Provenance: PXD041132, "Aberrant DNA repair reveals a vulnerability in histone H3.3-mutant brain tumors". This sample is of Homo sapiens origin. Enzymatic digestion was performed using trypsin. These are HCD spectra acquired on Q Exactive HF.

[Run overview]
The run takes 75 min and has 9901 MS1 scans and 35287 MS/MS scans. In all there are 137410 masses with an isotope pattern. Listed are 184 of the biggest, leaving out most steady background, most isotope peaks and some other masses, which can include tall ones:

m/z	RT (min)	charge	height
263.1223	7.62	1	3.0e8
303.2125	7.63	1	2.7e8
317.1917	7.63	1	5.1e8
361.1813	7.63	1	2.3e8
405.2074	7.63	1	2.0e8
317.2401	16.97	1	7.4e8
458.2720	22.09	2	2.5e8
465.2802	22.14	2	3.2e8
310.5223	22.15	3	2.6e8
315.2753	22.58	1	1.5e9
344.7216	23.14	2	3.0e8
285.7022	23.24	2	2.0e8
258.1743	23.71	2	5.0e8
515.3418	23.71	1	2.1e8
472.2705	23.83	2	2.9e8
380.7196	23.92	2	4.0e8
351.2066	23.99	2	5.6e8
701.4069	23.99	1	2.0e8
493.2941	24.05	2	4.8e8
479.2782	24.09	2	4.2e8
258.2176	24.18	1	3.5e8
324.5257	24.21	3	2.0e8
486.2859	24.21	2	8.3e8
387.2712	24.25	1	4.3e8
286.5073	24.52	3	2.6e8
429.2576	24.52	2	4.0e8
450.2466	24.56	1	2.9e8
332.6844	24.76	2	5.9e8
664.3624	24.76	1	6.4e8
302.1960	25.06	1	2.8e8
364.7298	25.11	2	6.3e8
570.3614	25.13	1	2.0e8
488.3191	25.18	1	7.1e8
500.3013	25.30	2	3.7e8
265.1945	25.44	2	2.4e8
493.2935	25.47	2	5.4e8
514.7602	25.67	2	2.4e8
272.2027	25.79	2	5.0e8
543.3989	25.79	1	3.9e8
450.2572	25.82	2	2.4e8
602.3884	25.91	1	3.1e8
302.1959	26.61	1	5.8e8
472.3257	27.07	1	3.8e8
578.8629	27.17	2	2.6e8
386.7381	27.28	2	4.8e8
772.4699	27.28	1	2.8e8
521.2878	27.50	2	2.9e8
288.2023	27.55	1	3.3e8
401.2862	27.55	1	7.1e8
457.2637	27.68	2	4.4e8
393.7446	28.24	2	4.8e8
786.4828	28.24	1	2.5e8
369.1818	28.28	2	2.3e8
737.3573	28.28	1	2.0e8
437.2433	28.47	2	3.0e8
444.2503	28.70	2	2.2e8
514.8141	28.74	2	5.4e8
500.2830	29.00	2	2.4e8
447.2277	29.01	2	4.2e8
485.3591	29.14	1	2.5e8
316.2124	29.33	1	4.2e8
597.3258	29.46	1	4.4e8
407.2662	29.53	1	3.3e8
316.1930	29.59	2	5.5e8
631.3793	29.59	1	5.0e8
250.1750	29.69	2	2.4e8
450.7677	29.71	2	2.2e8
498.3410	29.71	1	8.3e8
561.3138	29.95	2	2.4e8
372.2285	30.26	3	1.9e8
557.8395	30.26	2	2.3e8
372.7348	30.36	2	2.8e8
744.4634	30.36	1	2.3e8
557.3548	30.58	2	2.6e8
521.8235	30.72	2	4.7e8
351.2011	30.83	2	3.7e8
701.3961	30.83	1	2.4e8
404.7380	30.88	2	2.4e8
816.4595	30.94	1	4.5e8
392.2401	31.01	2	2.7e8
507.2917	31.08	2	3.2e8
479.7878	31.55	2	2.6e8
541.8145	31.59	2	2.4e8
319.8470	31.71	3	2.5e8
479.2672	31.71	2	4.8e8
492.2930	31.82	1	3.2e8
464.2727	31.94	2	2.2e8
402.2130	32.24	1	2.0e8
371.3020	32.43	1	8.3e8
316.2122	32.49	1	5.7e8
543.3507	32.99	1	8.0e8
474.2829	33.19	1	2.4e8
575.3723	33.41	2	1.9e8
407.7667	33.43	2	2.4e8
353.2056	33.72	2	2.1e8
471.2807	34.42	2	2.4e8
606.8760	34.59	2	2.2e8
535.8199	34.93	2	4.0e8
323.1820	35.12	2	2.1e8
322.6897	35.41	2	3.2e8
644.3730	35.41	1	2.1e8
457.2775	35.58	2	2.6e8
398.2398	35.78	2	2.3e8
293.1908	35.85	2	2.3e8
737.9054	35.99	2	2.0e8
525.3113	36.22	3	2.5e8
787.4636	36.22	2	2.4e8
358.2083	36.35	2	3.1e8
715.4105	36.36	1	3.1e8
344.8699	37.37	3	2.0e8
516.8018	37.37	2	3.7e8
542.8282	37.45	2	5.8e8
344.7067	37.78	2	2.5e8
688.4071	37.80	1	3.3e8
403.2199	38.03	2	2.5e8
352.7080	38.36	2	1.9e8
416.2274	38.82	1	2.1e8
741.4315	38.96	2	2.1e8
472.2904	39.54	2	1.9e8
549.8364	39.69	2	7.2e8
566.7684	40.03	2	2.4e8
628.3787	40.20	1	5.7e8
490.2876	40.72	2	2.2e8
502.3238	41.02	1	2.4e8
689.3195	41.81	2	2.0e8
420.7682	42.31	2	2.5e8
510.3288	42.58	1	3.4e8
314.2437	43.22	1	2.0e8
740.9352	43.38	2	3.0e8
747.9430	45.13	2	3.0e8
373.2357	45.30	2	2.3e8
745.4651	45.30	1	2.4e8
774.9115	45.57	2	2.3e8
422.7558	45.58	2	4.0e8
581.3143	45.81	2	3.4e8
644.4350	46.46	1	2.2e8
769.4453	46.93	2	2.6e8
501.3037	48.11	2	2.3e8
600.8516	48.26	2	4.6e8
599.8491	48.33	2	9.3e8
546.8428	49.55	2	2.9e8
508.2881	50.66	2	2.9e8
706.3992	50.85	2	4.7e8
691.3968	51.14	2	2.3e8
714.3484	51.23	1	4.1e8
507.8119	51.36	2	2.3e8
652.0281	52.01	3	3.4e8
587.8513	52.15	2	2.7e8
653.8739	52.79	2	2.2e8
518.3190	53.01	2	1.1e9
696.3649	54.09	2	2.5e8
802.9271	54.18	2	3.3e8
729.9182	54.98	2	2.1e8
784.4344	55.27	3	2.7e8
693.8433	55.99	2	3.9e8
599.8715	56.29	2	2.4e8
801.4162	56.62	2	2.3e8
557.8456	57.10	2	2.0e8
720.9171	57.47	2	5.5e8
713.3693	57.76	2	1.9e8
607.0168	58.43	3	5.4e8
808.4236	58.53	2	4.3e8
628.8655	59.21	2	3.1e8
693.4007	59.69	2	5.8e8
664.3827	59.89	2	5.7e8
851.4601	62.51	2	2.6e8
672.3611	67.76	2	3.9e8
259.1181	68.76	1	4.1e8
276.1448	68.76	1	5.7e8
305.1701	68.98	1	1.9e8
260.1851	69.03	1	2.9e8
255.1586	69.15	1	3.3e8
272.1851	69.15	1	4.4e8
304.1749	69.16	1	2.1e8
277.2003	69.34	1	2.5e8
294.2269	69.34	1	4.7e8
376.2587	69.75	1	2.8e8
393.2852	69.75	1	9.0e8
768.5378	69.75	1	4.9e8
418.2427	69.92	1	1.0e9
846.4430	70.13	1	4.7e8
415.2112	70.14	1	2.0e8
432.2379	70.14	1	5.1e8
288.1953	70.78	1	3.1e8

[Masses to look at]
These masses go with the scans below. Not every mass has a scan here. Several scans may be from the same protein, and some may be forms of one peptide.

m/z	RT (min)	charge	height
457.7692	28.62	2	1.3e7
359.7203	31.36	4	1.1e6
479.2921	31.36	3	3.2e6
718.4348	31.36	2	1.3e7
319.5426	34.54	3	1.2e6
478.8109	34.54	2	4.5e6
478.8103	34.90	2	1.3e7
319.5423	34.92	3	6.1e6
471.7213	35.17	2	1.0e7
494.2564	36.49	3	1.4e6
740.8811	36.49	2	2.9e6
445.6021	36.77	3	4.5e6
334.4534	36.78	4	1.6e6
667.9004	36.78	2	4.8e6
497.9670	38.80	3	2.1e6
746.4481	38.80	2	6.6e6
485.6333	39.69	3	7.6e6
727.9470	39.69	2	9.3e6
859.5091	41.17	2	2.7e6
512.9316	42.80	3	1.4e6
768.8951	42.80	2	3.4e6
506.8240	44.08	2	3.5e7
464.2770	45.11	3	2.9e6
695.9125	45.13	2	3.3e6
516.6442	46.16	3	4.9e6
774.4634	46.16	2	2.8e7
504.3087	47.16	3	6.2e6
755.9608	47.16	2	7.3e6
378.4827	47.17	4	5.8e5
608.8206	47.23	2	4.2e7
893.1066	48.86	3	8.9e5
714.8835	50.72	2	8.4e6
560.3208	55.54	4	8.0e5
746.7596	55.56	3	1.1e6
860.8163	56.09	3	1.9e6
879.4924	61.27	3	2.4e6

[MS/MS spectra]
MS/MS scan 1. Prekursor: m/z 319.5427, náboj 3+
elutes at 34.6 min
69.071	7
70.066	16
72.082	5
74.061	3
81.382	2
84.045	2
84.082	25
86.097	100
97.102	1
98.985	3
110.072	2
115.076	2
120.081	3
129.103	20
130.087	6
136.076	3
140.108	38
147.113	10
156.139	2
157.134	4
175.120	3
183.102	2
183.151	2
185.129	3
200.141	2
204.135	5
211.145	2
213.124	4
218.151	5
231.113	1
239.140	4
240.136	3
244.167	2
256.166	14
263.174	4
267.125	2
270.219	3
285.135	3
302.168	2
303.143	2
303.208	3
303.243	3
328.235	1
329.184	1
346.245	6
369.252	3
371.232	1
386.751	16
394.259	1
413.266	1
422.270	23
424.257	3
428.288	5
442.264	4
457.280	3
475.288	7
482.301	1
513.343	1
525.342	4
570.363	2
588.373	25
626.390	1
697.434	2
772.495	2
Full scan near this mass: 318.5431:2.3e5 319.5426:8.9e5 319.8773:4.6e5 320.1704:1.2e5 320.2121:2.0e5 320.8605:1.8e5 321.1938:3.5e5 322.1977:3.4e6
Assignment: IAK[+56.0262]LEKAK [0.90]
Assigned peaks: 74.061 -> y1++, 84.045 -> immonium E-H2O, 84.082 -> immonium K-NH3, 86.097 -> immonium L/I, 129.103 -> y1-H2O, 130.087 -> y1-NH3, 147.113 -> y1, 157.134 -> a2, 185.129 -> b2, 200.141 -> y2-H2O, 218.151 -> y2, 256.166 -> int(AK[+56.0262]), 328.235 -> y3-H2O, 329.184 -> int(EKA), 346.245 -> y3, 369.252 -> b3, 371.232 -> int(LEK), 386.751 -> y6++, 413.266 -> y7-H2O++, 422.270 -> y7++, 442.264 -> int(LEKA), 457.280 -> y4-H2O, 475.288 -> y4, 570.363 -> y5-H2O, 588.373 -> y5, 772.495 -> y6

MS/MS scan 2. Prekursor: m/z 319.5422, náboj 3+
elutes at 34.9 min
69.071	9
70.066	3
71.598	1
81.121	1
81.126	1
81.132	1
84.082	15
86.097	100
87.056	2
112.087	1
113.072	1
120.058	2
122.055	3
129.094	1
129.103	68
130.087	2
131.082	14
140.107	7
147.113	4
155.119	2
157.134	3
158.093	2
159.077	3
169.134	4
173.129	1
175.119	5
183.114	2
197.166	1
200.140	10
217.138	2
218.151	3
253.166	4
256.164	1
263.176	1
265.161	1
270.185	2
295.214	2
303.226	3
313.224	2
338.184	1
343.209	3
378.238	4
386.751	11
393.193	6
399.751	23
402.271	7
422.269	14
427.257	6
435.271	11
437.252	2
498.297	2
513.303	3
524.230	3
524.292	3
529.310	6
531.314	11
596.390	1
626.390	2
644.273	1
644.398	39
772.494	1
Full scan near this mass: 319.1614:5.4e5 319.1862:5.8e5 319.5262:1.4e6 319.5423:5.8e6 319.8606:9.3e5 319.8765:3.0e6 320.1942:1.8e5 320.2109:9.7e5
Same precursor as scan 1 and at about the same time. A modification may sit on another residue here, which would move the fragments between the two sites. The peaks in common include scan 1's y1, y2, y6, y6++ and y7++.
Assignment: IAKLEK[+56.0262]AK [0.90]
Assigned peaks: 84.082 -> immonium K-NH3, 86.097 -> immonium L/I, 129.103 -> y1-H2O, 130.087 -> y1-NH3, 147.113 -> y1, 157.134 -> a2, 200.140 -> y2-H2O, 218.151 -> y2, 256.164 -> int(K[+56.0262]A), 295.214 -> b3-H2O, 313.224 -> b3, 378.238 -> y6-NH3++, 386.751 -> y6++, 402.271 -> y3, 422.269 -> y7++, 427.257 -> int(LEK[+56.0262]), 513.303 -> y4-H2O, 531.314 -> y4, 626.390 -> y5-H2O, 644.398 -> y5, 772.494 -> y6

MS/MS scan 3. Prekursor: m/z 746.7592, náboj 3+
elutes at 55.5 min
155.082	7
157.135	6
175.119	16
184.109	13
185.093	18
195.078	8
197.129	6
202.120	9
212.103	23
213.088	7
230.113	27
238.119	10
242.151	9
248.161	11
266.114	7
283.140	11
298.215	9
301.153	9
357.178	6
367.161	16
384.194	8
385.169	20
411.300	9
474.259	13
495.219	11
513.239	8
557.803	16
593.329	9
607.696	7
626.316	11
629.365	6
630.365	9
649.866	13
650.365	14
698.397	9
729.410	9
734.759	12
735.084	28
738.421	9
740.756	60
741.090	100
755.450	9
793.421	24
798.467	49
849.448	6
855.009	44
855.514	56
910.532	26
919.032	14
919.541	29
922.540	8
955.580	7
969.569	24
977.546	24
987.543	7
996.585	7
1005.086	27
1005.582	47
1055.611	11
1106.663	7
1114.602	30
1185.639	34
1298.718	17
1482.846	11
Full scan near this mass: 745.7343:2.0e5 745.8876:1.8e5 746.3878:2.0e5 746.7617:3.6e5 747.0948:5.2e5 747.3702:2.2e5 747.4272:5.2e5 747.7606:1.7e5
Assignment: QTATQLLK[+56.0262]LAHK[+56.0262]YRPETK [0.90]
Assigned peaks: 202.120 -> a2, 212.103 -> b2-H2O, 213.088 -> b2-NH3, 230.113 -> b2, 242.151 -> int(QL), 248.161 -> y2, 283.140 -> b3-H2O, 298.215 -> int(LK[+56.0262]), 301.153 -> b3, 384.194 -> b4-H2O, 385.169 -> b4-NH3, 411.300 -> int(LLK[+56.0262]), 474.259 -> y4, 513.239 -> b5-NH3, 557.803 -> y8++, 593.329 -> y9++, 626.316 -> b6-NH3, 630.365 -> y5, 649.866 -> y10++, 650.365 -> y10++ 13C, 738.421 -> b7-H2O, 740.756 -> p-H2O+++, 741.090 -> p-NH3+++, 793.421 -> y6, 798.467 -> y12++, 855.009 -> y13++, 855.514 -> y13++ 13C, 910.532 -> y14-NH3++, 919.032 -> y14++, 919.541 -> y14++ 13C, 922.540 -> b8-H2O, 969.569 -> y15++, 977.546 -> y7, 987.543 -> b16-NH3++, 996.585 -> y16-NH3++, 1005.086 -> y16++, 1005.582 -> y16++ 13C, 1055.611 -> y17++, 1106.663 -> b10-H2O, 1114.602 -> y8, 1185.639 -> y9, 1298.718 -> y10, 1482.846 -> y11

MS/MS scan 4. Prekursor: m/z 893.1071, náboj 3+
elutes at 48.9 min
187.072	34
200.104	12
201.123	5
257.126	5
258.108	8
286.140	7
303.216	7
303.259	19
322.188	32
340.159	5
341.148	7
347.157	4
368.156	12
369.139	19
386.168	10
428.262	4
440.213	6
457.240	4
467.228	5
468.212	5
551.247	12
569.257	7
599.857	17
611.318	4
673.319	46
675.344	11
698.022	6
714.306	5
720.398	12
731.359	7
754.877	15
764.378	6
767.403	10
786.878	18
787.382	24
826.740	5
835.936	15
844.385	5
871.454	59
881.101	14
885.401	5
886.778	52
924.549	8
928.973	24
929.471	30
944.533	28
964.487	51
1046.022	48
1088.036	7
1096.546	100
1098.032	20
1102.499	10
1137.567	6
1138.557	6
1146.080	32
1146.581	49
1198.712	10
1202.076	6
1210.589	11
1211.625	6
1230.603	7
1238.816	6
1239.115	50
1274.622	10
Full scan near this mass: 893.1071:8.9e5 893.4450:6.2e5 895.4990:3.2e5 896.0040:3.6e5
Assignment: QAGEVTYADAHK[+56.0262]ERTNEGVIEFR via the M+1 peak [0.90]
Assigned peaks: 187.072 -> int(GE), 200.104 -> b2, 201.123 -> int(VT), 257.126 -> b3, 258.108 -> int(AGE), 286.140 -> int(GEV), 322.188 -> y2, 368.156 -> b4-H2O, 369.139 -> b4-NH3, 386.168 -> b4, 467.228 -> b5-H2O, 468.212 -> b5-NH3, 569.257 -> b6-NH3, 675.344 -> y11++, 720.398 -> y6, 767.403 -> y12++, 835.936 -> y13++, 871.454 -> y14++, 886.778 -> p-H2O+++, 928.973 -> y15++, 929.471 -> y15++ 13C, 964.487 -> y16++, 1046.022 -> y17++, 1088.036 -> y18-NH3++, 1096.546 -> y18++, 1137.567 -> y19-NH3++, 1146.080 -> y19++, 1146.581 -> y19++ 13C, 1202.076 -> y20-NH3++, 1210.589 -> y20++, 1230.603 -> y21-NH3++, 1239.115 -> y21++, 1274.622 -> y22++

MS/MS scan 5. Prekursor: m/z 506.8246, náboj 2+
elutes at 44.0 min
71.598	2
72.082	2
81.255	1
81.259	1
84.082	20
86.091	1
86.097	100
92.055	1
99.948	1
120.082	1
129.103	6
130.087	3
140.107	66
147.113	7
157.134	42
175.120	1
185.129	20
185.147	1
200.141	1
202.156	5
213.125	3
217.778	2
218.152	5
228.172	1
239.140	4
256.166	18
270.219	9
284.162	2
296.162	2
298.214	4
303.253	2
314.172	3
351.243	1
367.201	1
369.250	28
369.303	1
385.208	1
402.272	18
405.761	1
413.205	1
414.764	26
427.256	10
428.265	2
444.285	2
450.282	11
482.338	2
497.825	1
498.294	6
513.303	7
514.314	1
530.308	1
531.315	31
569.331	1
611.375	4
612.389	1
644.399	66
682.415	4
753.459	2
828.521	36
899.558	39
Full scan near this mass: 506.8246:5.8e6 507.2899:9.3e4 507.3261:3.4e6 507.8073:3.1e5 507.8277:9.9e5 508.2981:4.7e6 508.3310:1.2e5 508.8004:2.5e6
Relative to scan 1, the neutral mass is about 56.03 Da heavier. Recurring here: that scan's b2, b3, y1 and y2. Shifted by that mass, divided by the ion's charge: that scan's y3 to 402.272, y4 to 531.315, y5 to 644.399, y6 to 828.521, y6++ to 414.764.
Assignment: IAK[+56.0262]LEK[+56.0262]AK [0.90]
Assigned peaks: 84.082 -> immonium K-NH3, 86.097 -> immonium L/I, 129.103 -> y1-H2O, 130.087 -> y1-NH3, 147.113 -> y1, 157.134 -> a2, 185.129 -> b2, 200.141 -> y2-H2O, 218.152 -> y2, 228.172 -> int(AK[+56.0262]-CO), 256.166 -> int(AK[+56.0262]), 270.219 -> int(K[+56.0262]L-CO), 296.162 -> int(EK[+56.0262]-H2O), 298.214 -> int(K[+56.0262]L), 314.172 -> int(EK[+56.0262]), 351.243 -> b3-H2O, 367.201 -> int(EK[+56.0262]A-H2O), 369.250 -> b3, 385.208 -> int(EK[+56.0262]A), 402.272 -> y3, 405.761 -> y6-H2O++, 414.764 -> y6++, 427.256 -> int(K[+56.0262]LE), 450.282 -> y7++, 482.338 -> b4, 497.825 -> p-H2O++, 498.294 -> int(AK[+56.0262]LE), 513.303 -> y4-H2O, 531.315 -> y4, 611.375 -> b5, 644.399 -> y5, 828.521 -> y6, 899.558 -> y7

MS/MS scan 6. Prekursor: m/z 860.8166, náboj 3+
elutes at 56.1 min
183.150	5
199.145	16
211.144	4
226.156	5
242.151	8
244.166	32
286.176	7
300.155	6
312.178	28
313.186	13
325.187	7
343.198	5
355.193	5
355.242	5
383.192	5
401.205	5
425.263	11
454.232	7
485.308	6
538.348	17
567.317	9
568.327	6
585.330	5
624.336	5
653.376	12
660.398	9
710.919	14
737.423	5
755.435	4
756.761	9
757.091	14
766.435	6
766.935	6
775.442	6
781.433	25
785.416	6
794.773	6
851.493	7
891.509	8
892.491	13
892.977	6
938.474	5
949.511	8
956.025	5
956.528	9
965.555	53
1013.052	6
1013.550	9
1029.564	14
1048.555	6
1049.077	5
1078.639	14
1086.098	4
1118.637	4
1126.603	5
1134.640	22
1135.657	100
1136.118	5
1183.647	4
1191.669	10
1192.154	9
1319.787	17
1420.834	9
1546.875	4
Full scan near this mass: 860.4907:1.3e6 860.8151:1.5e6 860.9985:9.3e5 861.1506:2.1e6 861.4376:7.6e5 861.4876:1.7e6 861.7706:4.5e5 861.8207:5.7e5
Assignment: VVNPLFEK[+56.0262]RPKNFGIGQDIQPK [0.20]; or VVNPLFEKRPK[+56.0262]NFGIGQDIQPK [0.15]
Localization is not certain.
Assigned peaks (first sequence): 199.145 -> b2, 226.156 -> y2-H2O, 244.166 -> y2, 313.186 -> b3, 325.187 -> int(NPL), 355.193 -> y3-NH3, 454.232 -> int(DIQP), 485.308 -> y4, 653.376 -> b6-NH3, 756.761 -> y19+++, 757.091 -> y19+++ 13C, 781.433 -> b7-H2O, 785.416 -> y7, 794.773 -> y20+++, 891.509 -> y15++, 956.025 -> y16++, 956.528 -> y16++ 13C, 965.555 -> b8-H2O, 1029.564 -> y17++, 1048.555 -> b18++, 1086.098 -> y18++, 1134.640 -> y19++, 1191.669 -> y20++

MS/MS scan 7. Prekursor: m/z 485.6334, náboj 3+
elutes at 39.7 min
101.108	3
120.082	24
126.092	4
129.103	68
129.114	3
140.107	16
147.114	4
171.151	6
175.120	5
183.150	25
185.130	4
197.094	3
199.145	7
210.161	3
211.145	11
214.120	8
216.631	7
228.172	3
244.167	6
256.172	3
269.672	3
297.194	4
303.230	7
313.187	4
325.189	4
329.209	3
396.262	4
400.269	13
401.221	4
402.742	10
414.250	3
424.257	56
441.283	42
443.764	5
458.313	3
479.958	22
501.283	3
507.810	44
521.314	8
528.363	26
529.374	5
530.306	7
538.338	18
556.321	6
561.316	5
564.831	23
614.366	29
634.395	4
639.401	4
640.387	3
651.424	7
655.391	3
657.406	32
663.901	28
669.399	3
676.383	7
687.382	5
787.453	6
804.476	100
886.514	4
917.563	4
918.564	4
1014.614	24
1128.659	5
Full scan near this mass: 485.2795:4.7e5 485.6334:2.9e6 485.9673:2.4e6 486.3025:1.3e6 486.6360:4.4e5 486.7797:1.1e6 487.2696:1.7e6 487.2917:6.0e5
Assignment: KVVNPLFEKRPK [0.99]
Assigned peaks: 101.108 -> a1, 120.082 -> immonium F, 129.103 -> y1-H2O, 129.114 -> immonium R, 147.114 -> y1, 171.151 -> int(VV-CO), 199.145 -> int(VV), 210.161 -> b2-H2O, 211.145 -> b2-NH3, 214.120 -> int(VN), 228.172 -> b2, 244.167 -> y2, 256.172 -> y4-NH3++, 269.672 -> b5++, 313.187 -> int(VVN), 325.189 -> int(NPL), 329.209 -> y5++, 400.269 -> y3, 402.742 -> y6++, 414.250 -> int(EKR), 424.257 -> b4-NH3, 441.283 -> b4, 479.958 -> p-NH3+++, 507.810 -> y8++, 521.314 -> b5-NH3, 528.363 -> y4, 538.338 -> b5, 556.321 -> y9-NH3++, 561.316 -> int(FEKR), 564.831 -> y9++, 614.366 -> y10++, 634.395 -> b6-NH3, 639.401 -> y5-H2O, 640.387 -> y5-NH3, 651.424 -> b6, 655.391 -> y11-NH3++, 657.406 -> y5, 663.901 -> y11++, 787.453 -> y6-NH3, 804.476 -> y6, 917.563 -> y7, 918.564 -> y7 13C, 1014.614 -> y8, 1128.659 -> y9

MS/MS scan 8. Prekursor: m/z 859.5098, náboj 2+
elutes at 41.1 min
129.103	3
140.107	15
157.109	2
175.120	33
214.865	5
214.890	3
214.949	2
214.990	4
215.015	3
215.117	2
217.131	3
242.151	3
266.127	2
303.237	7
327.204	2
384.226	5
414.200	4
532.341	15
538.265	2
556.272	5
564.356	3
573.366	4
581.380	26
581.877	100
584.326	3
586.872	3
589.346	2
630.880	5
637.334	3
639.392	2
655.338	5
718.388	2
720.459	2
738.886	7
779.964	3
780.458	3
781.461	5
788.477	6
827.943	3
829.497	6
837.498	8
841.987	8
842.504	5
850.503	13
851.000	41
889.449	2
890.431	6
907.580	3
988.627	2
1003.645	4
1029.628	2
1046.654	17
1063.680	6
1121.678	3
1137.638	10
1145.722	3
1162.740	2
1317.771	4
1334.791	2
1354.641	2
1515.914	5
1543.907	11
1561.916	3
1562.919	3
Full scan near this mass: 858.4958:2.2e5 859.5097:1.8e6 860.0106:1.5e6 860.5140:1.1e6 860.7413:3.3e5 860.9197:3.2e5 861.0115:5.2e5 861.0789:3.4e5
Assignment: AAGK[+56.0262]GDVPTKRPPVLR [0.40]
Assigned peaks: 157.109 -> y1-H2O, 175.120 -> y1, 242.151 -> int(GK[+56.0262]), 327.204 -> int(PTK), 384.226 -> b4, 414.200 -> int(GK[+56.0262]GD), 532.341 -> y9++, 538.265 -> b6-H2O, 556.272 -> b6, 564.356 -> y5-NH3, 573.366 -> y10-NH3++, 581.380 -> y5, 581.877 -> y10++, 630.880 -> y11-NH3++, 637.334 -> b7-H2O, 639.392 -> y11++, 655.338 -> b7, 720.459 -> y6-NH3, 779.964 -> y14-NH3++, 788.477 -> y14++, 850.503 -> p-H2O++, 851.000 -> p-NH3++, 1046.654 -> y9-NH3, 1063.680 -> y9, 1137.638 -> b11, 1145.722 -> y10-NH3, 1162.740 -> y10, 1317.771 -> y12-NH3, 1334.791 -> y12, 1515.914 -> a15, 1543.907 -> b15

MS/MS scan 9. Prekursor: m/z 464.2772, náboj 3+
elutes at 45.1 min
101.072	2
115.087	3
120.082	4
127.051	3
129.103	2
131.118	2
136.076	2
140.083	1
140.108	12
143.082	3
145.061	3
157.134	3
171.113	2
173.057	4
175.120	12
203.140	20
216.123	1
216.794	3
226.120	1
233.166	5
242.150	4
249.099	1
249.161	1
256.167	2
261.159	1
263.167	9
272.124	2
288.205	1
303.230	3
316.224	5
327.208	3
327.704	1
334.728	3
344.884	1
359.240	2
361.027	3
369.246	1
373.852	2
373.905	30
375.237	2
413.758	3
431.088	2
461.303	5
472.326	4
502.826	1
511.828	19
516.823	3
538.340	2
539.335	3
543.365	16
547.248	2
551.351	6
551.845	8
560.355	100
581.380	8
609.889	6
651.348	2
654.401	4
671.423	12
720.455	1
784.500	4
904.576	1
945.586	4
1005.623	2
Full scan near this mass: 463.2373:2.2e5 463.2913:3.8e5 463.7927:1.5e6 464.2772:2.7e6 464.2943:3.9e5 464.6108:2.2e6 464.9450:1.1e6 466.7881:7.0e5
Assignment: GDVPTK[+56.0262]RPPVLR [0.90]
Assigned peaks: 145.061 -> a2, 173.057 -> b2, 175.120 -> y1, 272.124 -> b3, 288.205 -> y2, 369.246 -> y6++, 373.905 -> y9+++, 461.303 -> y7++, 502.826 -> y8-H2O++, 511.828 -> y8++, 539.335 -> int(PTK[+56.0262]R), 551.351 -> y9-H2O++, 551.845 -> y9-NH3++, 560.355 -> y9++, 581.380 -> y5, 609.889 -> y10++, 720.455 -> y6-NH3, 904.576 -> y7-NH3, 1005.623 -> y8-NH3

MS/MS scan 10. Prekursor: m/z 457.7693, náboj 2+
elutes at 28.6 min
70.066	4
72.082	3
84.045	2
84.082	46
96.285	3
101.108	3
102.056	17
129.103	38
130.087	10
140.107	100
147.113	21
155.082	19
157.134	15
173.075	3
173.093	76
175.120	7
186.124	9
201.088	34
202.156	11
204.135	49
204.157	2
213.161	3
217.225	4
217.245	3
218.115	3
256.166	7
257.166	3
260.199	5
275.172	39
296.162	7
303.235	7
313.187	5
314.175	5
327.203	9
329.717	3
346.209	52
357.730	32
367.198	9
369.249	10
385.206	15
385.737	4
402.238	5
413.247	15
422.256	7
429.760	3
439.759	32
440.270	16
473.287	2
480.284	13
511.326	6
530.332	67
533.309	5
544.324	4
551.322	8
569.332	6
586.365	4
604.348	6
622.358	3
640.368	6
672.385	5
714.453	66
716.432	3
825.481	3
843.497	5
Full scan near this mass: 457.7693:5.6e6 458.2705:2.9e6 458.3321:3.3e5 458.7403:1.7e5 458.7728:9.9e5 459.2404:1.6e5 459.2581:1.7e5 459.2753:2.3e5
Assignment: AEK[+56.0262]K[+56.0262]AAGK [0.90]
Assigned peaks: 84.045 -> immonium E-H2O, 84.082 -> immonium K-NH3, 101.108 -> immonium K, 102.056 -> immonium E, 129.103 -> y1-H2O, 130.087 -> y1-NH3, 147.113 -> y1, 173.093 -> a2, 186.124 -> y2-H2O, 201.088 -> b2, 204.135 -> y2, 256.166 -> int(K[+56.0262]A), 275.172 -> y3, 327.203 -> int(K[+56.0262]AA), 346.209 -> y4, 357.730 -> y6++, 367.198 -> b3-H2O, 369.249 -> int(K[+56.0262]K[+56.0262]), 385.206 -> b3, 413.247 -> y7-H2O++, 422.256 -> y7++, 511.326 -> int(K[+56.0262]K[+56.0262]AA), 530.332 -> y5, 551.322 -> b4-H2O, 569.332 -> b4, 622.358 -> b5-H2O, 640.368 -> b5, 714.453 -> y6, 825.481 -> y7-H2O, 843.497 -> y7

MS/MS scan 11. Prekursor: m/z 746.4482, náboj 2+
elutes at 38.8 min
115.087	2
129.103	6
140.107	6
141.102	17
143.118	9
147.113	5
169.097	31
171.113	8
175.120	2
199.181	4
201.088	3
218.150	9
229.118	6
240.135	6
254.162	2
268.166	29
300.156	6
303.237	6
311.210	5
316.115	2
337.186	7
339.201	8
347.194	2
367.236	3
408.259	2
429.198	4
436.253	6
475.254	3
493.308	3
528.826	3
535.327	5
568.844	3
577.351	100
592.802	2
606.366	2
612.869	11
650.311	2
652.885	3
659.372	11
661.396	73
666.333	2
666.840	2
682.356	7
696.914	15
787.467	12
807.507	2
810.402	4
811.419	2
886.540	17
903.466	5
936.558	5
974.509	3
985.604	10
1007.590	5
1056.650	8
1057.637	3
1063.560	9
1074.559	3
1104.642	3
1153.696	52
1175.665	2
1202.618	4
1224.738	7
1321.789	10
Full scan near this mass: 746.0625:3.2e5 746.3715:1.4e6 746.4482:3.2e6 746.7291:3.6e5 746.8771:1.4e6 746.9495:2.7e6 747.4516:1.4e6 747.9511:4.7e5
Assignment: VAPAPAVVKK[+56.0262]QEAK [0.85]
Assigned peaks: 129.103 -> y1-H2O, 141.102 -> int(AP-CO), 143.118 -> a2, 147.113 -> y1, 169.097 -> int(AP), 171.113 -> b2, 201.088 -> int(EA), 218.150 -> y2, 240.135 -> int(APA), 268.166 -> b3, 311.210 -> a4, 337.186 -> int(APAP), 339.201 -> b4, 347.194 -> y3, 367.236 -> int(PAVV), 408.259 -> b9-H2O++, 436.253 -> b5, 475.254 -> y4, 493.308 -> y8++, 528.826 -> y9++, 535.327 -> int(PAPAVV), 568.844 -> y10-NH3++, 577.351 -> y10++, 606.366 -> b7, 612.869 -> y11++, 652.885 -> y12-NH3++, 659.372 -> y5, 661.396 -> y12++, 696.914 -> y13++, 787.467 -> y6, 886.540 -> y7, 985.604 -> y8, 1056.650 -> y9, 1153.696 -> y10, 1224.738 -> y11, 1321.789 -> y12

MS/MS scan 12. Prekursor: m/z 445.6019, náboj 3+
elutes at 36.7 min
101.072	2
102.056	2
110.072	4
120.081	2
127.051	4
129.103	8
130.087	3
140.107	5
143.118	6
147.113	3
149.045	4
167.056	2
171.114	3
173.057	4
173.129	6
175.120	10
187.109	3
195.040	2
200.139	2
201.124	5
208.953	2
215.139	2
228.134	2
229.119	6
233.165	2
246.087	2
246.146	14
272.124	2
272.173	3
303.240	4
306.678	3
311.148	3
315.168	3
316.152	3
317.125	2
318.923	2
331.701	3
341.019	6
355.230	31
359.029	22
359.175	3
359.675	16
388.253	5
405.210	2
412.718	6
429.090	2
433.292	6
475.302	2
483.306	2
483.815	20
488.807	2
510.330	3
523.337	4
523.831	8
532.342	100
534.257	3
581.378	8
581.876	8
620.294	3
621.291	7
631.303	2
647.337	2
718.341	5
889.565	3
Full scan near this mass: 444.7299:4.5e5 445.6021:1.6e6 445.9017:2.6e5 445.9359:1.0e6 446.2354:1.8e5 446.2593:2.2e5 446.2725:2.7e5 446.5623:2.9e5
Compared with scan 9, the neutral mass is about 56.03 Da lighter. Shared peaks include scan 9's b2, b3, y1 and y5. Shifted by that mass, divided by the ion's charge: that scan's y7++ to 433.292, y8++ to 483.815, y9++ to 532.342, y9+++ to 355.230, y10++ to 581.876.
Assignment: GDVPTKRPPVLR [0.99]
Assigned peaks: 173.057 -> b2, 175.120 -> y1, 272.124 -> b3, 355.230 -> y9+++, 388.253 -> y10+++, 433.292 -> y7++, 475.302 -> y8-NH3++, 483.306 -> int(PTKR), 483.815 -> y8++, 523.337 -> y9-H2O++, 523.831 -> y9-NH3++, 532.342 -> y9++, 581.378 -> y5, 581.876 -> y10++

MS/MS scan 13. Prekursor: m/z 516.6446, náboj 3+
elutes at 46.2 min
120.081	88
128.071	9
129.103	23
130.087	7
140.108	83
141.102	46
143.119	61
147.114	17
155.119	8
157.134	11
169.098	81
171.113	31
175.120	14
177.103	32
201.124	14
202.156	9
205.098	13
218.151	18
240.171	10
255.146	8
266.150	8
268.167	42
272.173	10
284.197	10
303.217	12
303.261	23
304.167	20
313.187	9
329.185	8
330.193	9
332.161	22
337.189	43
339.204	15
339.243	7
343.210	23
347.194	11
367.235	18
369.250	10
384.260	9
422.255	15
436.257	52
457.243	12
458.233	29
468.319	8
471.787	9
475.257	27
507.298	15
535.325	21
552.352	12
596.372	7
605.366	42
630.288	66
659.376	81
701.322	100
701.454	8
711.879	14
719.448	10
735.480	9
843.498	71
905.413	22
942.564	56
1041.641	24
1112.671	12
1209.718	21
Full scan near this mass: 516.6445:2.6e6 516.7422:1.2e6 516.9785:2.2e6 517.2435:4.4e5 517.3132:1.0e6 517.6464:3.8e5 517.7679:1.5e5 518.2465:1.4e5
Relative to scan 11, this peptide measures about 56.03 Da heavier. The peaks in common include that scan's b3, b4, b5, y1, y2, y3, y4 and y5. Shifted by that mass: that scan's y6 to 843.498, y7 to 942.564, y8 to 1041.641, y9 to 1112.671, y10 to 1209.718.
Assignment: VAPAPAVVK[+56.0262]K[+56.0262]QEAK [0.90]
Assigned peaks: 129.103 -> y1-H2O, 130.087 -> y1-NH3, 141.102 -> int(AP-CO), 143.119 -> a2, 147.114 -> y1, 169.098 -> int(AP), 171.113 -> b2, 201.124 -> y2-NH3, 218.151 -> y2, 240.171 -> a3, 266.150 -> int(PAP), 268.167 -> b3, 284.197 -> int(VK[+56.0262]), 313.187 -> int(K[+56.0262]Q), 329.185 -> y3-H2O, 330.193 -> y5++, 337.189 -> int(APAP), 339.204 -> b4, 347.194 -> y3, 367.235 -> int(PAVV), 369.250 -> int(K[+56.0262]K[+56.0262]), 422.255 -> y6++, 436.257 -> b5, 457.243 -> y4-H2O, 468.319 -> int(VK[+56.0262]K[+56.0262]), 471.787 -> y7++, 475.257 -> y4, 507.298 -> b6, 535.325 -> int(PAPAVV), 605.366 -> y10++, 659.376 -> y5, 735.480 -> int(PAVVK[+56.0262]K[+56.0262]), 843.498 -> y6, 942.564 -> y7, 1041.641 -> y8, 1112.671 -> y9, 1209.718 -> y10

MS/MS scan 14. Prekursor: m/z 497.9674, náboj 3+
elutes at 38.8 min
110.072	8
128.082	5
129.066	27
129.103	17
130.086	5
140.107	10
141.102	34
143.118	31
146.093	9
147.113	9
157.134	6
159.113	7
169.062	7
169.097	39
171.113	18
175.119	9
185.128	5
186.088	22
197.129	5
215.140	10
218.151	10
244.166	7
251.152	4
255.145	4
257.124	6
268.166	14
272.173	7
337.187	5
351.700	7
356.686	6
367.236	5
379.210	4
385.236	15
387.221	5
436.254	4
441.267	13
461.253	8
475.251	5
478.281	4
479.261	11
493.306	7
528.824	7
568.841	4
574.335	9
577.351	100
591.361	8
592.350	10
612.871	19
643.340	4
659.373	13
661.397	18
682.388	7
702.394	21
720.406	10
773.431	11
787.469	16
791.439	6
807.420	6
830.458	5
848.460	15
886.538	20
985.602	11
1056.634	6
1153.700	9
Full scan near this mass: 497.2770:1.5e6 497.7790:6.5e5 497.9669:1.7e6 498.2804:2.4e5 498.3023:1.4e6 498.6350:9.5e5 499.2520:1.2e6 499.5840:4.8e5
The same neutral mass as scan 11, at another charge and at about the same time. Recurring here: scan 11's y8, y8++, y9, y9++, y10, y10++, y11++ and y12++.
Assignment: VAPAPAVVKK[+56.0262]QEAK [0.90]
Assigned peaks: 129.103 -> y1-H2O, 130.086 -> y1-NH3, 141.102 -> int(AP-CO), 143.118 -> a2, 147.113 -> y1, 169.097 -> int(AP), 171.113 -> b2, 218.151 -> y2, 268.166 -> b3, 337.187 -> int(APAP), 367.236 -> int(PAVV), 385.236 -> y6-H2O++, 436.254 -> b5, 441.267 -> y12+++, 475.251 -> y4, 493.306 -> y8++, 528.824 -> y9++, 568.841 -> y10-NH3++, 577.351 -> y10++, 612.871 -> y11++, 659.373 -> y5, 661.397 -> y12++, 787.469 -> y6, 886.538 -> y7, 985.602 -> y8, 1056.634 -> y9, 1153.700 -> y10

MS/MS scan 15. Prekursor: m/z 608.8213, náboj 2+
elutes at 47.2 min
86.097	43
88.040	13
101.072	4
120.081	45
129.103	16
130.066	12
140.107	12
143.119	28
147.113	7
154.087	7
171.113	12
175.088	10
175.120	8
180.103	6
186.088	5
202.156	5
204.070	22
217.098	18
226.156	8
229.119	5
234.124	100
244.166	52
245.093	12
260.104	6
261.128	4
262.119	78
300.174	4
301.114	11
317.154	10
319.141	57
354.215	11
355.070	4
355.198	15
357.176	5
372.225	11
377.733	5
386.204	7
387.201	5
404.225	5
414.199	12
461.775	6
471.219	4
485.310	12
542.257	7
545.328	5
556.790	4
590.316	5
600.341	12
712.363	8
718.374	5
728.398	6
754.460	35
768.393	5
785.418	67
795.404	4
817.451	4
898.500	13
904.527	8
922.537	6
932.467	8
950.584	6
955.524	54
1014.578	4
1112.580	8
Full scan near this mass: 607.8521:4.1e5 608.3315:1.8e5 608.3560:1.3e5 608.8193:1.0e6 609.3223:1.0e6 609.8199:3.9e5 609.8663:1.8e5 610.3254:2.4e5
Assignment: NFGIGQDIQPK [0.99]
Assigned peaks: 86.097 -> immonium L/I, 88.040 -> immonium D, 101.072 -> immonium Q, 120.081 -> immonium F, 129.103 -> y1-H2O, 143.119 -> int(GI-CO), 147.113 -> y1, 171.113 -> int(GI), 186.088 -> int(GQ), 226.156 -> y2-H2O, 229.119 -> int(DI), 234.124 -> a2, 244.166 -> y2, 245.093 -> b2-NH3, 262.119 -> b2, 301.114 -> int(GQD), 319.141 -> b3, 354.215 -> y3-H2O, 355.198 -> y3-NH3, 357.176 -> int(QDI), 372.225 -> y3, 414.199 -> int(IGQD), 485.310 -> y4, 600.341 -> y5, 728.398 -> y6, 768.393 -> y7-NH3, 785.418 -> y7, 898.500 -> y8, 955.524 -> y9

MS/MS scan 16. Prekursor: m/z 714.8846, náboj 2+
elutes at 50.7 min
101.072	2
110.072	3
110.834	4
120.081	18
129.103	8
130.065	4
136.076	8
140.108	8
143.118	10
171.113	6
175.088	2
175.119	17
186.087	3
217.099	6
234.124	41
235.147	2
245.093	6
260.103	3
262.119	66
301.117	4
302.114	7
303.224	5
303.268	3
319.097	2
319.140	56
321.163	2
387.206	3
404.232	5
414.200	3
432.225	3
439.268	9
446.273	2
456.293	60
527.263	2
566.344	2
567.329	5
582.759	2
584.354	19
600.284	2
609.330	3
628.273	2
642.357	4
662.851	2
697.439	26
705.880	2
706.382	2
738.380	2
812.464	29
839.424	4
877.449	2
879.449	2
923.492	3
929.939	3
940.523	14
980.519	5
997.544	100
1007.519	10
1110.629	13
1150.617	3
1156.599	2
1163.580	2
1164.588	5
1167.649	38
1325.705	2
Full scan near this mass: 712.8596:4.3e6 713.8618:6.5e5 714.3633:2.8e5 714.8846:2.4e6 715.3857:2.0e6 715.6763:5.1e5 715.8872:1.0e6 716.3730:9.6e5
Relative to scan 15, the neutral mass is about 212.13 Da heavier. Shared peaks include scan 15's b2 and b3. Shifted by that mass: scan 15's y2 to 456.293 (y3 here), y3 to 584.354 (y4 here), y4 to 697.439 (y5 here), y5 to 812.464 (y6 here), y6 to 940.523 (y7 here).
Assignment: NFGIGQDIQPK[+56.0262]R [0.90]
Assigned peaks: 101.072 -> immonium Q, 120.081 -> immonium F, 143.118 -> int(GI-CO), 171.113 -> int(GI), 175.119 -> y1, 186.087 -> int(GQ), 234.124 -> a2, 245.093 -> b2-NH3, 262.119 -> b2, 301.117 -> int(GQD), 302.114 -> b3-NH3, 319.140 -> b3, 404.232 -> a4, 414.200 -> int(IGQD), 432.225 -> b4, 439.268 -> y3-NH3, 456.293 -> y3, 566.344 -> y4-H2O, 567.329 -> y4-NH3, 584.354 -> y4, 600.284 -> b6-NH3, 697.439 -> y5, 705.880 -> p-H2O++, 706.382 -> p-H2O++ 13C, 812.464 -> y6, 923.492 -> y7-NH3, 940.523 -> y7, 980.519 -> y8-NH3, 997.544 -> y8, 1110.629 -> y9, 1150.617 -> y10-NH3, 1167.649 -> y10

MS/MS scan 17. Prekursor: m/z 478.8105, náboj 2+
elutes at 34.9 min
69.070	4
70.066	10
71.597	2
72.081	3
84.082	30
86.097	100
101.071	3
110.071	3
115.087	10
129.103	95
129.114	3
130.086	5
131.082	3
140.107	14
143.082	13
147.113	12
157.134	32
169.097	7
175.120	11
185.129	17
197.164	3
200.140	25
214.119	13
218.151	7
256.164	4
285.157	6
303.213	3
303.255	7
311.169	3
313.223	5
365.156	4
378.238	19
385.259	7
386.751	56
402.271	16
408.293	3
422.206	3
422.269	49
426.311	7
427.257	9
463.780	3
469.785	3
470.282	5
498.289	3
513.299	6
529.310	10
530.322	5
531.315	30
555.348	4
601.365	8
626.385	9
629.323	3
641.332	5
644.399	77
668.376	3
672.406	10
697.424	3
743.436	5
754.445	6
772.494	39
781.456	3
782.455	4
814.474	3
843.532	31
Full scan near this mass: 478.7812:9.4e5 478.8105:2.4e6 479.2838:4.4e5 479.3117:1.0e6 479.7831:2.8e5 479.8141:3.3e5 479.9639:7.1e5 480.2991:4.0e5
The same neutral mass as scan 1, in a different charge state and at about the same time. A modification may sit on another residue here, which would move the fragments between the two sites. Shared peaks include scan 1's b2, y1, y2, y6, y6++ and y7++.
Assignment: IAKLEK[+56.0262]AK [0.90]
Assigned peaks: 84.082 -> immonium K-NH3, 86.097 -> immonium L/I, 129.103 -> y1-H2O, 130.086 -> y1-NH3, 147.113 -> y1, 157.134 -> a2, 185.129 -> b2, 200.140 -> y2-H2O, 218.151 -> y2, 256.164 -> int(K[+56.0262]A), 313.223 -> b3, 378.238 -> y6-NH3++, 386.751 -> y6++, 402.271 -> y3, 422.269 -> y7++, 426.311 -> b4, 427.257 -> int(LEK[+56.0262]), 513.299 -> y4-H2O, 531.315 -> y4, 555.348 -> b5, 626.385 -> y5-H2O, 644.399 -> y5, 772.494 -> y6, 843.532 -> y7

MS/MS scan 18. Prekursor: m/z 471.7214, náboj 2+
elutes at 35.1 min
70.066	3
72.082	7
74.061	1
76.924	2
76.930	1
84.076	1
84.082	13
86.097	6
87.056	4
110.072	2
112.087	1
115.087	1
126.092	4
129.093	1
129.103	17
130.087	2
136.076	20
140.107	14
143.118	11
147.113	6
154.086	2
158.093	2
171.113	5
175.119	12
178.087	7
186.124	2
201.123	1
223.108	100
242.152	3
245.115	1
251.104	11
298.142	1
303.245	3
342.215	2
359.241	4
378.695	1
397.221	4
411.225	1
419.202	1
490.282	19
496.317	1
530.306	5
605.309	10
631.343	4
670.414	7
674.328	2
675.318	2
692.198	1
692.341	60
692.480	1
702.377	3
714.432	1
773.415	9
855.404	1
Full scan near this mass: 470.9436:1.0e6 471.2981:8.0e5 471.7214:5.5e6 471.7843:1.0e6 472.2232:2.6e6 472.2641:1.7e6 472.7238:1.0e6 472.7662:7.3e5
Assignment: SYSDMK[+56.0262]R [0.90]
Assigned peaks: 112.087 -> immonium R-NH3, 136.076 -> immonium Y, 158.093 -> y1-NH3, 175.119 -> y1, 223.108 -> a2, 251.104 -> b2, 342.215 -> y2-NH3, 359.241 -> y2, 419.202 -> y6-H2O++, 490.282 -> y3, 605.309 -> y4, 674.328 -> y5-H2O, 675.318 -> y5-NH3, 692.341 -> y5, 855.404 -> y6

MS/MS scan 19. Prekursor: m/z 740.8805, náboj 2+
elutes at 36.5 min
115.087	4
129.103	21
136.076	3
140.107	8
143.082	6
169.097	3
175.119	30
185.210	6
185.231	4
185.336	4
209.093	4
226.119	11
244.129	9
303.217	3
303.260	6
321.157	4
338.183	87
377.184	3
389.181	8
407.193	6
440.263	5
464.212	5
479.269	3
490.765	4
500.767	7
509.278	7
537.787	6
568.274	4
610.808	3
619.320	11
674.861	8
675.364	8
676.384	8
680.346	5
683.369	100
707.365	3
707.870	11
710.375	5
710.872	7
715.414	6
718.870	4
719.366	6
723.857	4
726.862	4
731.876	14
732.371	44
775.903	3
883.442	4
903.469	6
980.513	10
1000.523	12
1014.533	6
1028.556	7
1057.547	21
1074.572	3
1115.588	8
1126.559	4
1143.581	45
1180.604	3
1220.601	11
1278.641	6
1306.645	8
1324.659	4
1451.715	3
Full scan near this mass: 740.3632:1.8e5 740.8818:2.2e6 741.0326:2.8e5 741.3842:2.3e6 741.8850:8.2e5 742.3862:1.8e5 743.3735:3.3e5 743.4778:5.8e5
Assignment: DKYGPPVRTEYR [0.99]
Assigned peaks: 136.076 -> immonium Y, 175.119 -> y1, 226.119 -> b2-H2O, 244.129 -> b2, 321.157 -> y2-NH3, 338.183 -> y2, 389.181 -> b3-H2O, 407.193 -> b3, 464.212 -> b4, 500.767 -> y8-NH3++, 509.278 -> y8++, 537.787 -> y9++, 568.274 -> y4, 610.808 -> y10-NH3++, 619.320 -> y10++, 674.861 -> y11-NH3++, 675.364 -> y11-NH3++ 13C, 683.369 -> y11++, 731.876 -> p-H2O++, 732.371 -> p-NH3++, 903.469 -> y7-NH3, 1000.523 -> y8-NH3, 1014.533 -> b9, 1057.547 -> y9-NH3, 1074.572 -> y9, 1115.588 -> a10, 1126.559 -> b10-NH3, 1143.581 -> b10, 1220.601 -> y10-NH3, 1278.641 -> a11, 1306.645 -> b11

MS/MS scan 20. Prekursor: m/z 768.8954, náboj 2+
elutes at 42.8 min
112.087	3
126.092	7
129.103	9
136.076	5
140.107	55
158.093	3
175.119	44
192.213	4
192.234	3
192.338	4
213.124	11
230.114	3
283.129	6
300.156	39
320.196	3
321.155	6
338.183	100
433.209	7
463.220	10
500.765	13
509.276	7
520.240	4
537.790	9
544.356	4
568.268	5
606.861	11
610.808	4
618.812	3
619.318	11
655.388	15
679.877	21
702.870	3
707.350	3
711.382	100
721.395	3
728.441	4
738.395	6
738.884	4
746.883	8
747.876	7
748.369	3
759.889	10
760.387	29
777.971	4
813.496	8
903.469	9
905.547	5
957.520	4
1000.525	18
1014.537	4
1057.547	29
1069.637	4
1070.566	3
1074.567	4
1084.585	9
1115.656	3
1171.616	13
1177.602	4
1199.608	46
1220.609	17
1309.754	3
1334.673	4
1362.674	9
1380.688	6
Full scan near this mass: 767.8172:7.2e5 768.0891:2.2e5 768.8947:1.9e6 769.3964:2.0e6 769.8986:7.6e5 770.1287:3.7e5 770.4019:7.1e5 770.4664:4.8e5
Against scan 19, the neutral mass is about 56.03 Da heavier. The peaks in common include that scan's y1, y2, y4, y8++, y9, y9++ and y10++. Moved by the same mass: that scan's b2 to 300.156, b3 to 463.220, b4 to 520.240, b9 to 1070.566, b10 to 1199.608.
Assignment: DK[+56.0262]YGPPVRTEYR [0.90]
Assigned peaks: 112.087 -> immonium R-NH3, 136.076 -> immonium Y, 158.093 -> y1-NH3, 175.119 -> y1, 283.129 -> b2-NH3, 300.156 -> b2, 321.155 -> y2-NH3, 338.183 -> y2, 463.220 -> b3, 500.765 -> y8-NH3++, 509.276 -> y8++, 520.240 -> b4, 537.790 -> y9++, 568.268 -> y4, 610.808 -> y10-NH3++, 619.318 -> y10++, 702.870 -> y11-NH3++, 707.350 -> y5-NH3, 711.382 -> y11++, 759.889 -> p-H2O++, 760.387 -> p-NH3++, 903.469 -> y7-NH3, 1000.525 -> y8-NH3, 1057.547 -> y9-NH3, 1070.566 -> b9, 1074.567 -> y9, 1171.616 -> a10, 1199.608 -> b10, 1220.609 -> y10-NH3, 1334.673 -> a11, 1362.674 -> b11

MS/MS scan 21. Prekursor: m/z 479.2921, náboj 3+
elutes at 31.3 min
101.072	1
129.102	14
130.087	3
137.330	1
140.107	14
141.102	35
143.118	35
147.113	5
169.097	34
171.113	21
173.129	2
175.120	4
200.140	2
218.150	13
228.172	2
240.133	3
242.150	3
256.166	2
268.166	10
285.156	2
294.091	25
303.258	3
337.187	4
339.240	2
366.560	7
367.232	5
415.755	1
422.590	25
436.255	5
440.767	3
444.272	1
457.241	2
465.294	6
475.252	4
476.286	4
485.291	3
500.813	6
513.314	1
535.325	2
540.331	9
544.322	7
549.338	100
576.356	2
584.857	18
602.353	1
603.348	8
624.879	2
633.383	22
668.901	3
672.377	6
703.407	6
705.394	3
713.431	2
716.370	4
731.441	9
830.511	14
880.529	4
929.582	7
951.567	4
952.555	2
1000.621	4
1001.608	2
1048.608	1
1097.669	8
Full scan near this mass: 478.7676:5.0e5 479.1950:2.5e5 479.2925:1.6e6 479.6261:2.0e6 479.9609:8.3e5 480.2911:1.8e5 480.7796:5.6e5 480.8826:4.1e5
Relative to scan 14, this peptide measures about 56.03 Da lighter. Shared peaks include that scan's b2, b3, b5, y1, y2 and y4. Moved by the same mass, divided by the ion's charge: scan 14's y5 to 603.348, y6 to 731.441, y7 to 830.511, y8 to 929.582, y8++ to 465.294.
Assignment: VAPAPAVVKKQEAK [0.99]
Assigned peaks: 101.072 -> immonium Q, 129.102 -> y1-H2O, 130.087 -> y1-NH3, 141.102 -> int(AP-CO), 143.118 -> a2, 147.113 -> y1, 169.097 -> int(AP), 171.113 -> b2, 200.140 -> y2-H2O, 218.150 -> y2, 228.172 -> int(VK), 240.133 -> int(APA), 268.166 -> b3, 337.187 -> int(APAP), 367.232 -> int(PAVV), 415.755 -> y7++, 422.590 -> y12+++, 436.255 -> b5, 457.241 -> y4-H2O, 465.294 -> y8++, 475.252 -> y4, 500.813 -> y9++, 535.325 -> int(PAPAVV), 540.331 -> y10-H2O++, 549.338 -> y10++, 584.857 -> y11++, 603.348 -> y5, 633.383 -> y12++, 668.901 -> y13++, 713.431 -> y6-H2O, 731.441 -> y6, 830.511 -> y7, 929.582 -> y8, 1000.621 -> y9, 1097.669 -> y10

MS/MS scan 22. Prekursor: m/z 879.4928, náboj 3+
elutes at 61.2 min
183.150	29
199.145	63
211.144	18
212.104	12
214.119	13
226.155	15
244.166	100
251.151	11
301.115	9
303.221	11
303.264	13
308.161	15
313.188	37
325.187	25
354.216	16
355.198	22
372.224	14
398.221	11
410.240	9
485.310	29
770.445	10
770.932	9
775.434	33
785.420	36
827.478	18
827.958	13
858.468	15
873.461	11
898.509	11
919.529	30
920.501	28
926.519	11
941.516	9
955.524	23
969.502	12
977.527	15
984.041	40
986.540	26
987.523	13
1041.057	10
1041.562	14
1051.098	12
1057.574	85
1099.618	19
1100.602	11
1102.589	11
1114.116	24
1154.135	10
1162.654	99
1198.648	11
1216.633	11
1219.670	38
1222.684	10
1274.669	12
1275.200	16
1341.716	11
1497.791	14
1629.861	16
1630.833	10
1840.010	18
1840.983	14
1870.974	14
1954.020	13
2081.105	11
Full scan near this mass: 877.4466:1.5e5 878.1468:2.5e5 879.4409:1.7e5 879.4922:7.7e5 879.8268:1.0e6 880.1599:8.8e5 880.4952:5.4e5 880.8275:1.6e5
Against scan 15, this peptide measures about 1419.83 Da heavier. Shared peaks include scan 15's y2, y3, y4, y7, y8 and y9.
Assignment: VVNPLFEK[+56.0262]RPK[+56.0262]NFGIGQDIQPK [0.90]
Assigned peaks: 183.150 -> int(PL-CO), 199.145 -> b2, 211.144 -> int(PL), 212.104 -> int(NP), 214.119 -> int(VN), 226.155 -> y2-H2O, 244.166 -> y2, 301.115 -> int(GQD), 313.188 -> b3, 325.187 -> int(NPL), 354.216 -> y3-H2O, 355.198 -> y3-NH3, 372.224 -> y3, 410.240 -> b4, 485.310 -> y4, 775.434 -> y19+++, 785.420 -> y7, 827.478 -> int(PLFEK[+56.0262]R), 898.509 -> y8, 919.529 -> y15++, 955.524 -> y9, 984.041 -> y16++, 1057.574 -> y17++, 1102.589 -> y10, 1114.116 -> y18++, 1154.135 -> y19-NH3++, 1162.654 -> y19++, 1216.633 -> y11, 1219.670 -> y20++

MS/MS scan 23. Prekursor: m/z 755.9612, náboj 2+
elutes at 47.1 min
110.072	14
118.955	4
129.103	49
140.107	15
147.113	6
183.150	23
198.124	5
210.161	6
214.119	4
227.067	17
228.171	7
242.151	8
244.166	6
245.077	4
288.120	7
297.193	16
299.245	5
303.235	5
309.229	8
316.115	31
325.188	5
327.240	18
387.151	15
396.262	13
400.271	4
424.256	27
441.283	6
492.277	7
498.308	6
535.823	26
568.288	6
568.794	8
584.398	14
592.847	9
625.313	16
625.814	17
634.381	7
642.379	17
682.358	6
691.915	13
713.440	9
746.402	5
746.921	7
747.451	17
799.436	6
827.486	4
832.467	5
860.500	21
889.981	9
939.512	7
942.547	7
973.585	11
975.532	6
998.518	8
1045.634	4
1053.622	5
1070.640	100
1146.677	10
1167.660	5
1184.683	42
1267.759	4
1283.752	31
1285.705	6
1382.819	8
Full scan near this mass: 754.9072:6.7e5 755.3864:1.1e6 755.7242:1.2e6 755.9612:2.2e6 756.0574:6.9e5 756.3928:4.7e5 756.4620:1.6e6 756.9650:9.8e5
Compared with scan 7, this peptide measures about 56.03 Da heavier. Recurring here: that scan's b2, b4, y1, y2 and y3. Shifted by that mass, divided by the ion's charge: that scan's y6 to 860.500, y7 to 973.585, y8 to 1070.640, y8++ to 535.823, y9 to 1184.683.
Assignment: KVVNPLFEK[+56.0262]RPK [0.90]
Assigned peaks: 129.103 -> y1-H2O, 147.113 -> y1, 210.161 -> b2-H2O, 214.119 -> int(VN), 228.171 -> b2, 244.166 -> y2, 299.245 -> a3, 309.229 -> b3-H2O, 325.188 -> int(NPL), 327.240 -> b3, 400.271 -> y3, 424.256 -> b4-NH3, 441.283 -> b4, 535.823 -> y8++, 592.847 -> y9++, 634.381 -> b10++, 642.379 -> y10++, 691.915 -> y11++, 747.451 -> p-NH3++, 860.500 -> y6, 973.585 -> y7, 1053.622 -> y8-NH3, 1070.640 -> y8, 1167.660 -> y9-NH3, 1184.683 -> y9, 1267.759 -> b10, 1283.752 -> y10, 1382.819 -> y11

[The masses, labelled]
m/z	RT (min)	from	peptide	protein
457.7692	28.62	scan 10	AEK[+56.0262]K[+56.0262]AAGK	RPL7A
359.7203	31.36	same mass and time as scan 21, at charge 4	VAPAPAVVKKQEAK	RPL7A
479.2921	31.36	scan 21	VAPAPAVVKKQEAK	RPL7A
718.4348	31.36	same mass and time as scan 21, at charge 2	VAPAPAVVKKQEAK	RPL7A
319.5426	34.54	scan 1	IAK[+56.0262]LEKAK	RPL7A
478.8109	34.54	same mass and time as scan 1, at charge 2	IAK[+56.0262]LEKAK	RPL7A
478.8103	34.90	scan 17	IAKLEK[+56.0262]AK	RPL7A
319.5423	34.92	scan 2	IAKLEK[+56.0262]AK	RPL7A
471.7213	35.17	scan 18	SYSDMK[+56.0262]R	SRSF6 (or a close relative)
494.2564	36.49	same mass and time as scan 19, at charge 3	DKYGPPVRTEYR	SRSF6
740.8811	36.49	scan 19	DKYGPPVRTEYR	SRSF6
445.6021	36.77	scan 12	GDVPTKRPPVLR	RPL7A
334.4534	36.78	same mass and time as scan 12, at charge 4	GDVPTKRPPVLR	RPL7A
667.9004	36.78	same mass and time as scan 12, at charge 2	GDVPTKRPPVLR	RPL7A
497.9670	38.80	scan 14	VAPAPAVVKK[+56.0262]QEAK	RPL7A
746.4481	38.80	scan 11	VAPAPAVVKK[+56.0262]QEAK	RPL7A
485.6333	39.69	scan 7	KVVNPLFEKRPK	RPL7A
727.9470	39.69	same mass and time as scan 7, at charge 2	KVVNPLFEKRPK	RPL7A
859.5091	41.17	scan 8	AAGK[+56.0262]GDVPTKRPPVLR (only a guess)	RPL7A, if the peptide is right
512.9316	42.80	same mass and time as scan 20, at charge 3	DK[+56.0262]YGPPVRTEYR	SRSF6
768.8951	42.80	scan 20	DK[+56.0262]YGPPVRTEYR	SRSF6
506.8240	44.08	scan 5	IAK[+56.0262]LEK[+56.0262]AK	RPL7A
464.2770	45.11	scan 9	GDVPTK[+56.0262]RPPVLR	RPL7A
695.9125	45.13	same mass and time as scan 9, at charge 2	GDVPTK[+56.0262]RPPVLR	RPL7A
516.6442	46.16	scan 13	VAPAPAVVK[+56.0262]K[+56.0262]QEAK	RPL7A
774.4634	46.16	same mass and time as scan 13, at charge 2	VAPAPAVVK[+56.0262]K[+56.0262]QEAK	RPL7A
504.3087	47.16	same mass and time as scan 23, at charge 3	KVVNPLFEK[+56.0262]RPK	RPL7A
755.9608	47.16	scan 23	KVVNPLFEK[+56.0262]RPK	RPL7A
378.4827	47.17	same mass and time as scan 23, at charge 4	KVVNPLFEK[+56.0262]RPK	RPL7A
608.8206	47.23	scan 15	NFGIGQDIQPK	RPL7A
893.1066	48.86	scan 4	QAGEVTYADAHK[+56.0262]ERTNEGVIEFR via the M+1 peak	SRSF6
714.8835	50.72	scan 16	NFGIGQDIQPK[+56.0262]R	RPL7A
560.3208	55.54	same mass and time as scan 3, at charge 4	QTATQLLK[+56.0262]LAHK[+56.0262]YRPETK	RPL7A
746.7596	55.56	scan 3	QTATQLLK[+56.0262]LAHK[+56.0262]YRPETK	RPL7A
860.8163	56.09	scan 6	VVNPLFEK[+56.0262]RPKNFGIGQDIQPK (only a guess)	RPL7A, if the peptide is right
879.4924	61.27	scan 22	VVNPLFEK[+56.0262]RPK[+56.0262]NFGIGQDIQPK	RPL7A

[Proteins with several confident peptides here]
- Scans 1, 2, 3, 5, 7, 9, 10, 11, 12, 13, 14, 15, 16, 17, 21, 22 and 23: 9 peptides of Large ribosomal subunit protein eL8 (RPL7A, P62424). These scans cover residues 12-49, 90-107, 118-137 and 250-257 of its 266 residues. Scans 6 and 8 may belong here too.
- Scans 4, 18, 19 and 20: 3 peptides of Serine/arginine-rich splicing factor 6 (SRSF6, Q13247). These scans cover residues 100-111 and 132-161 of its 344 residues. 1 of the peptides could also come from a close relative.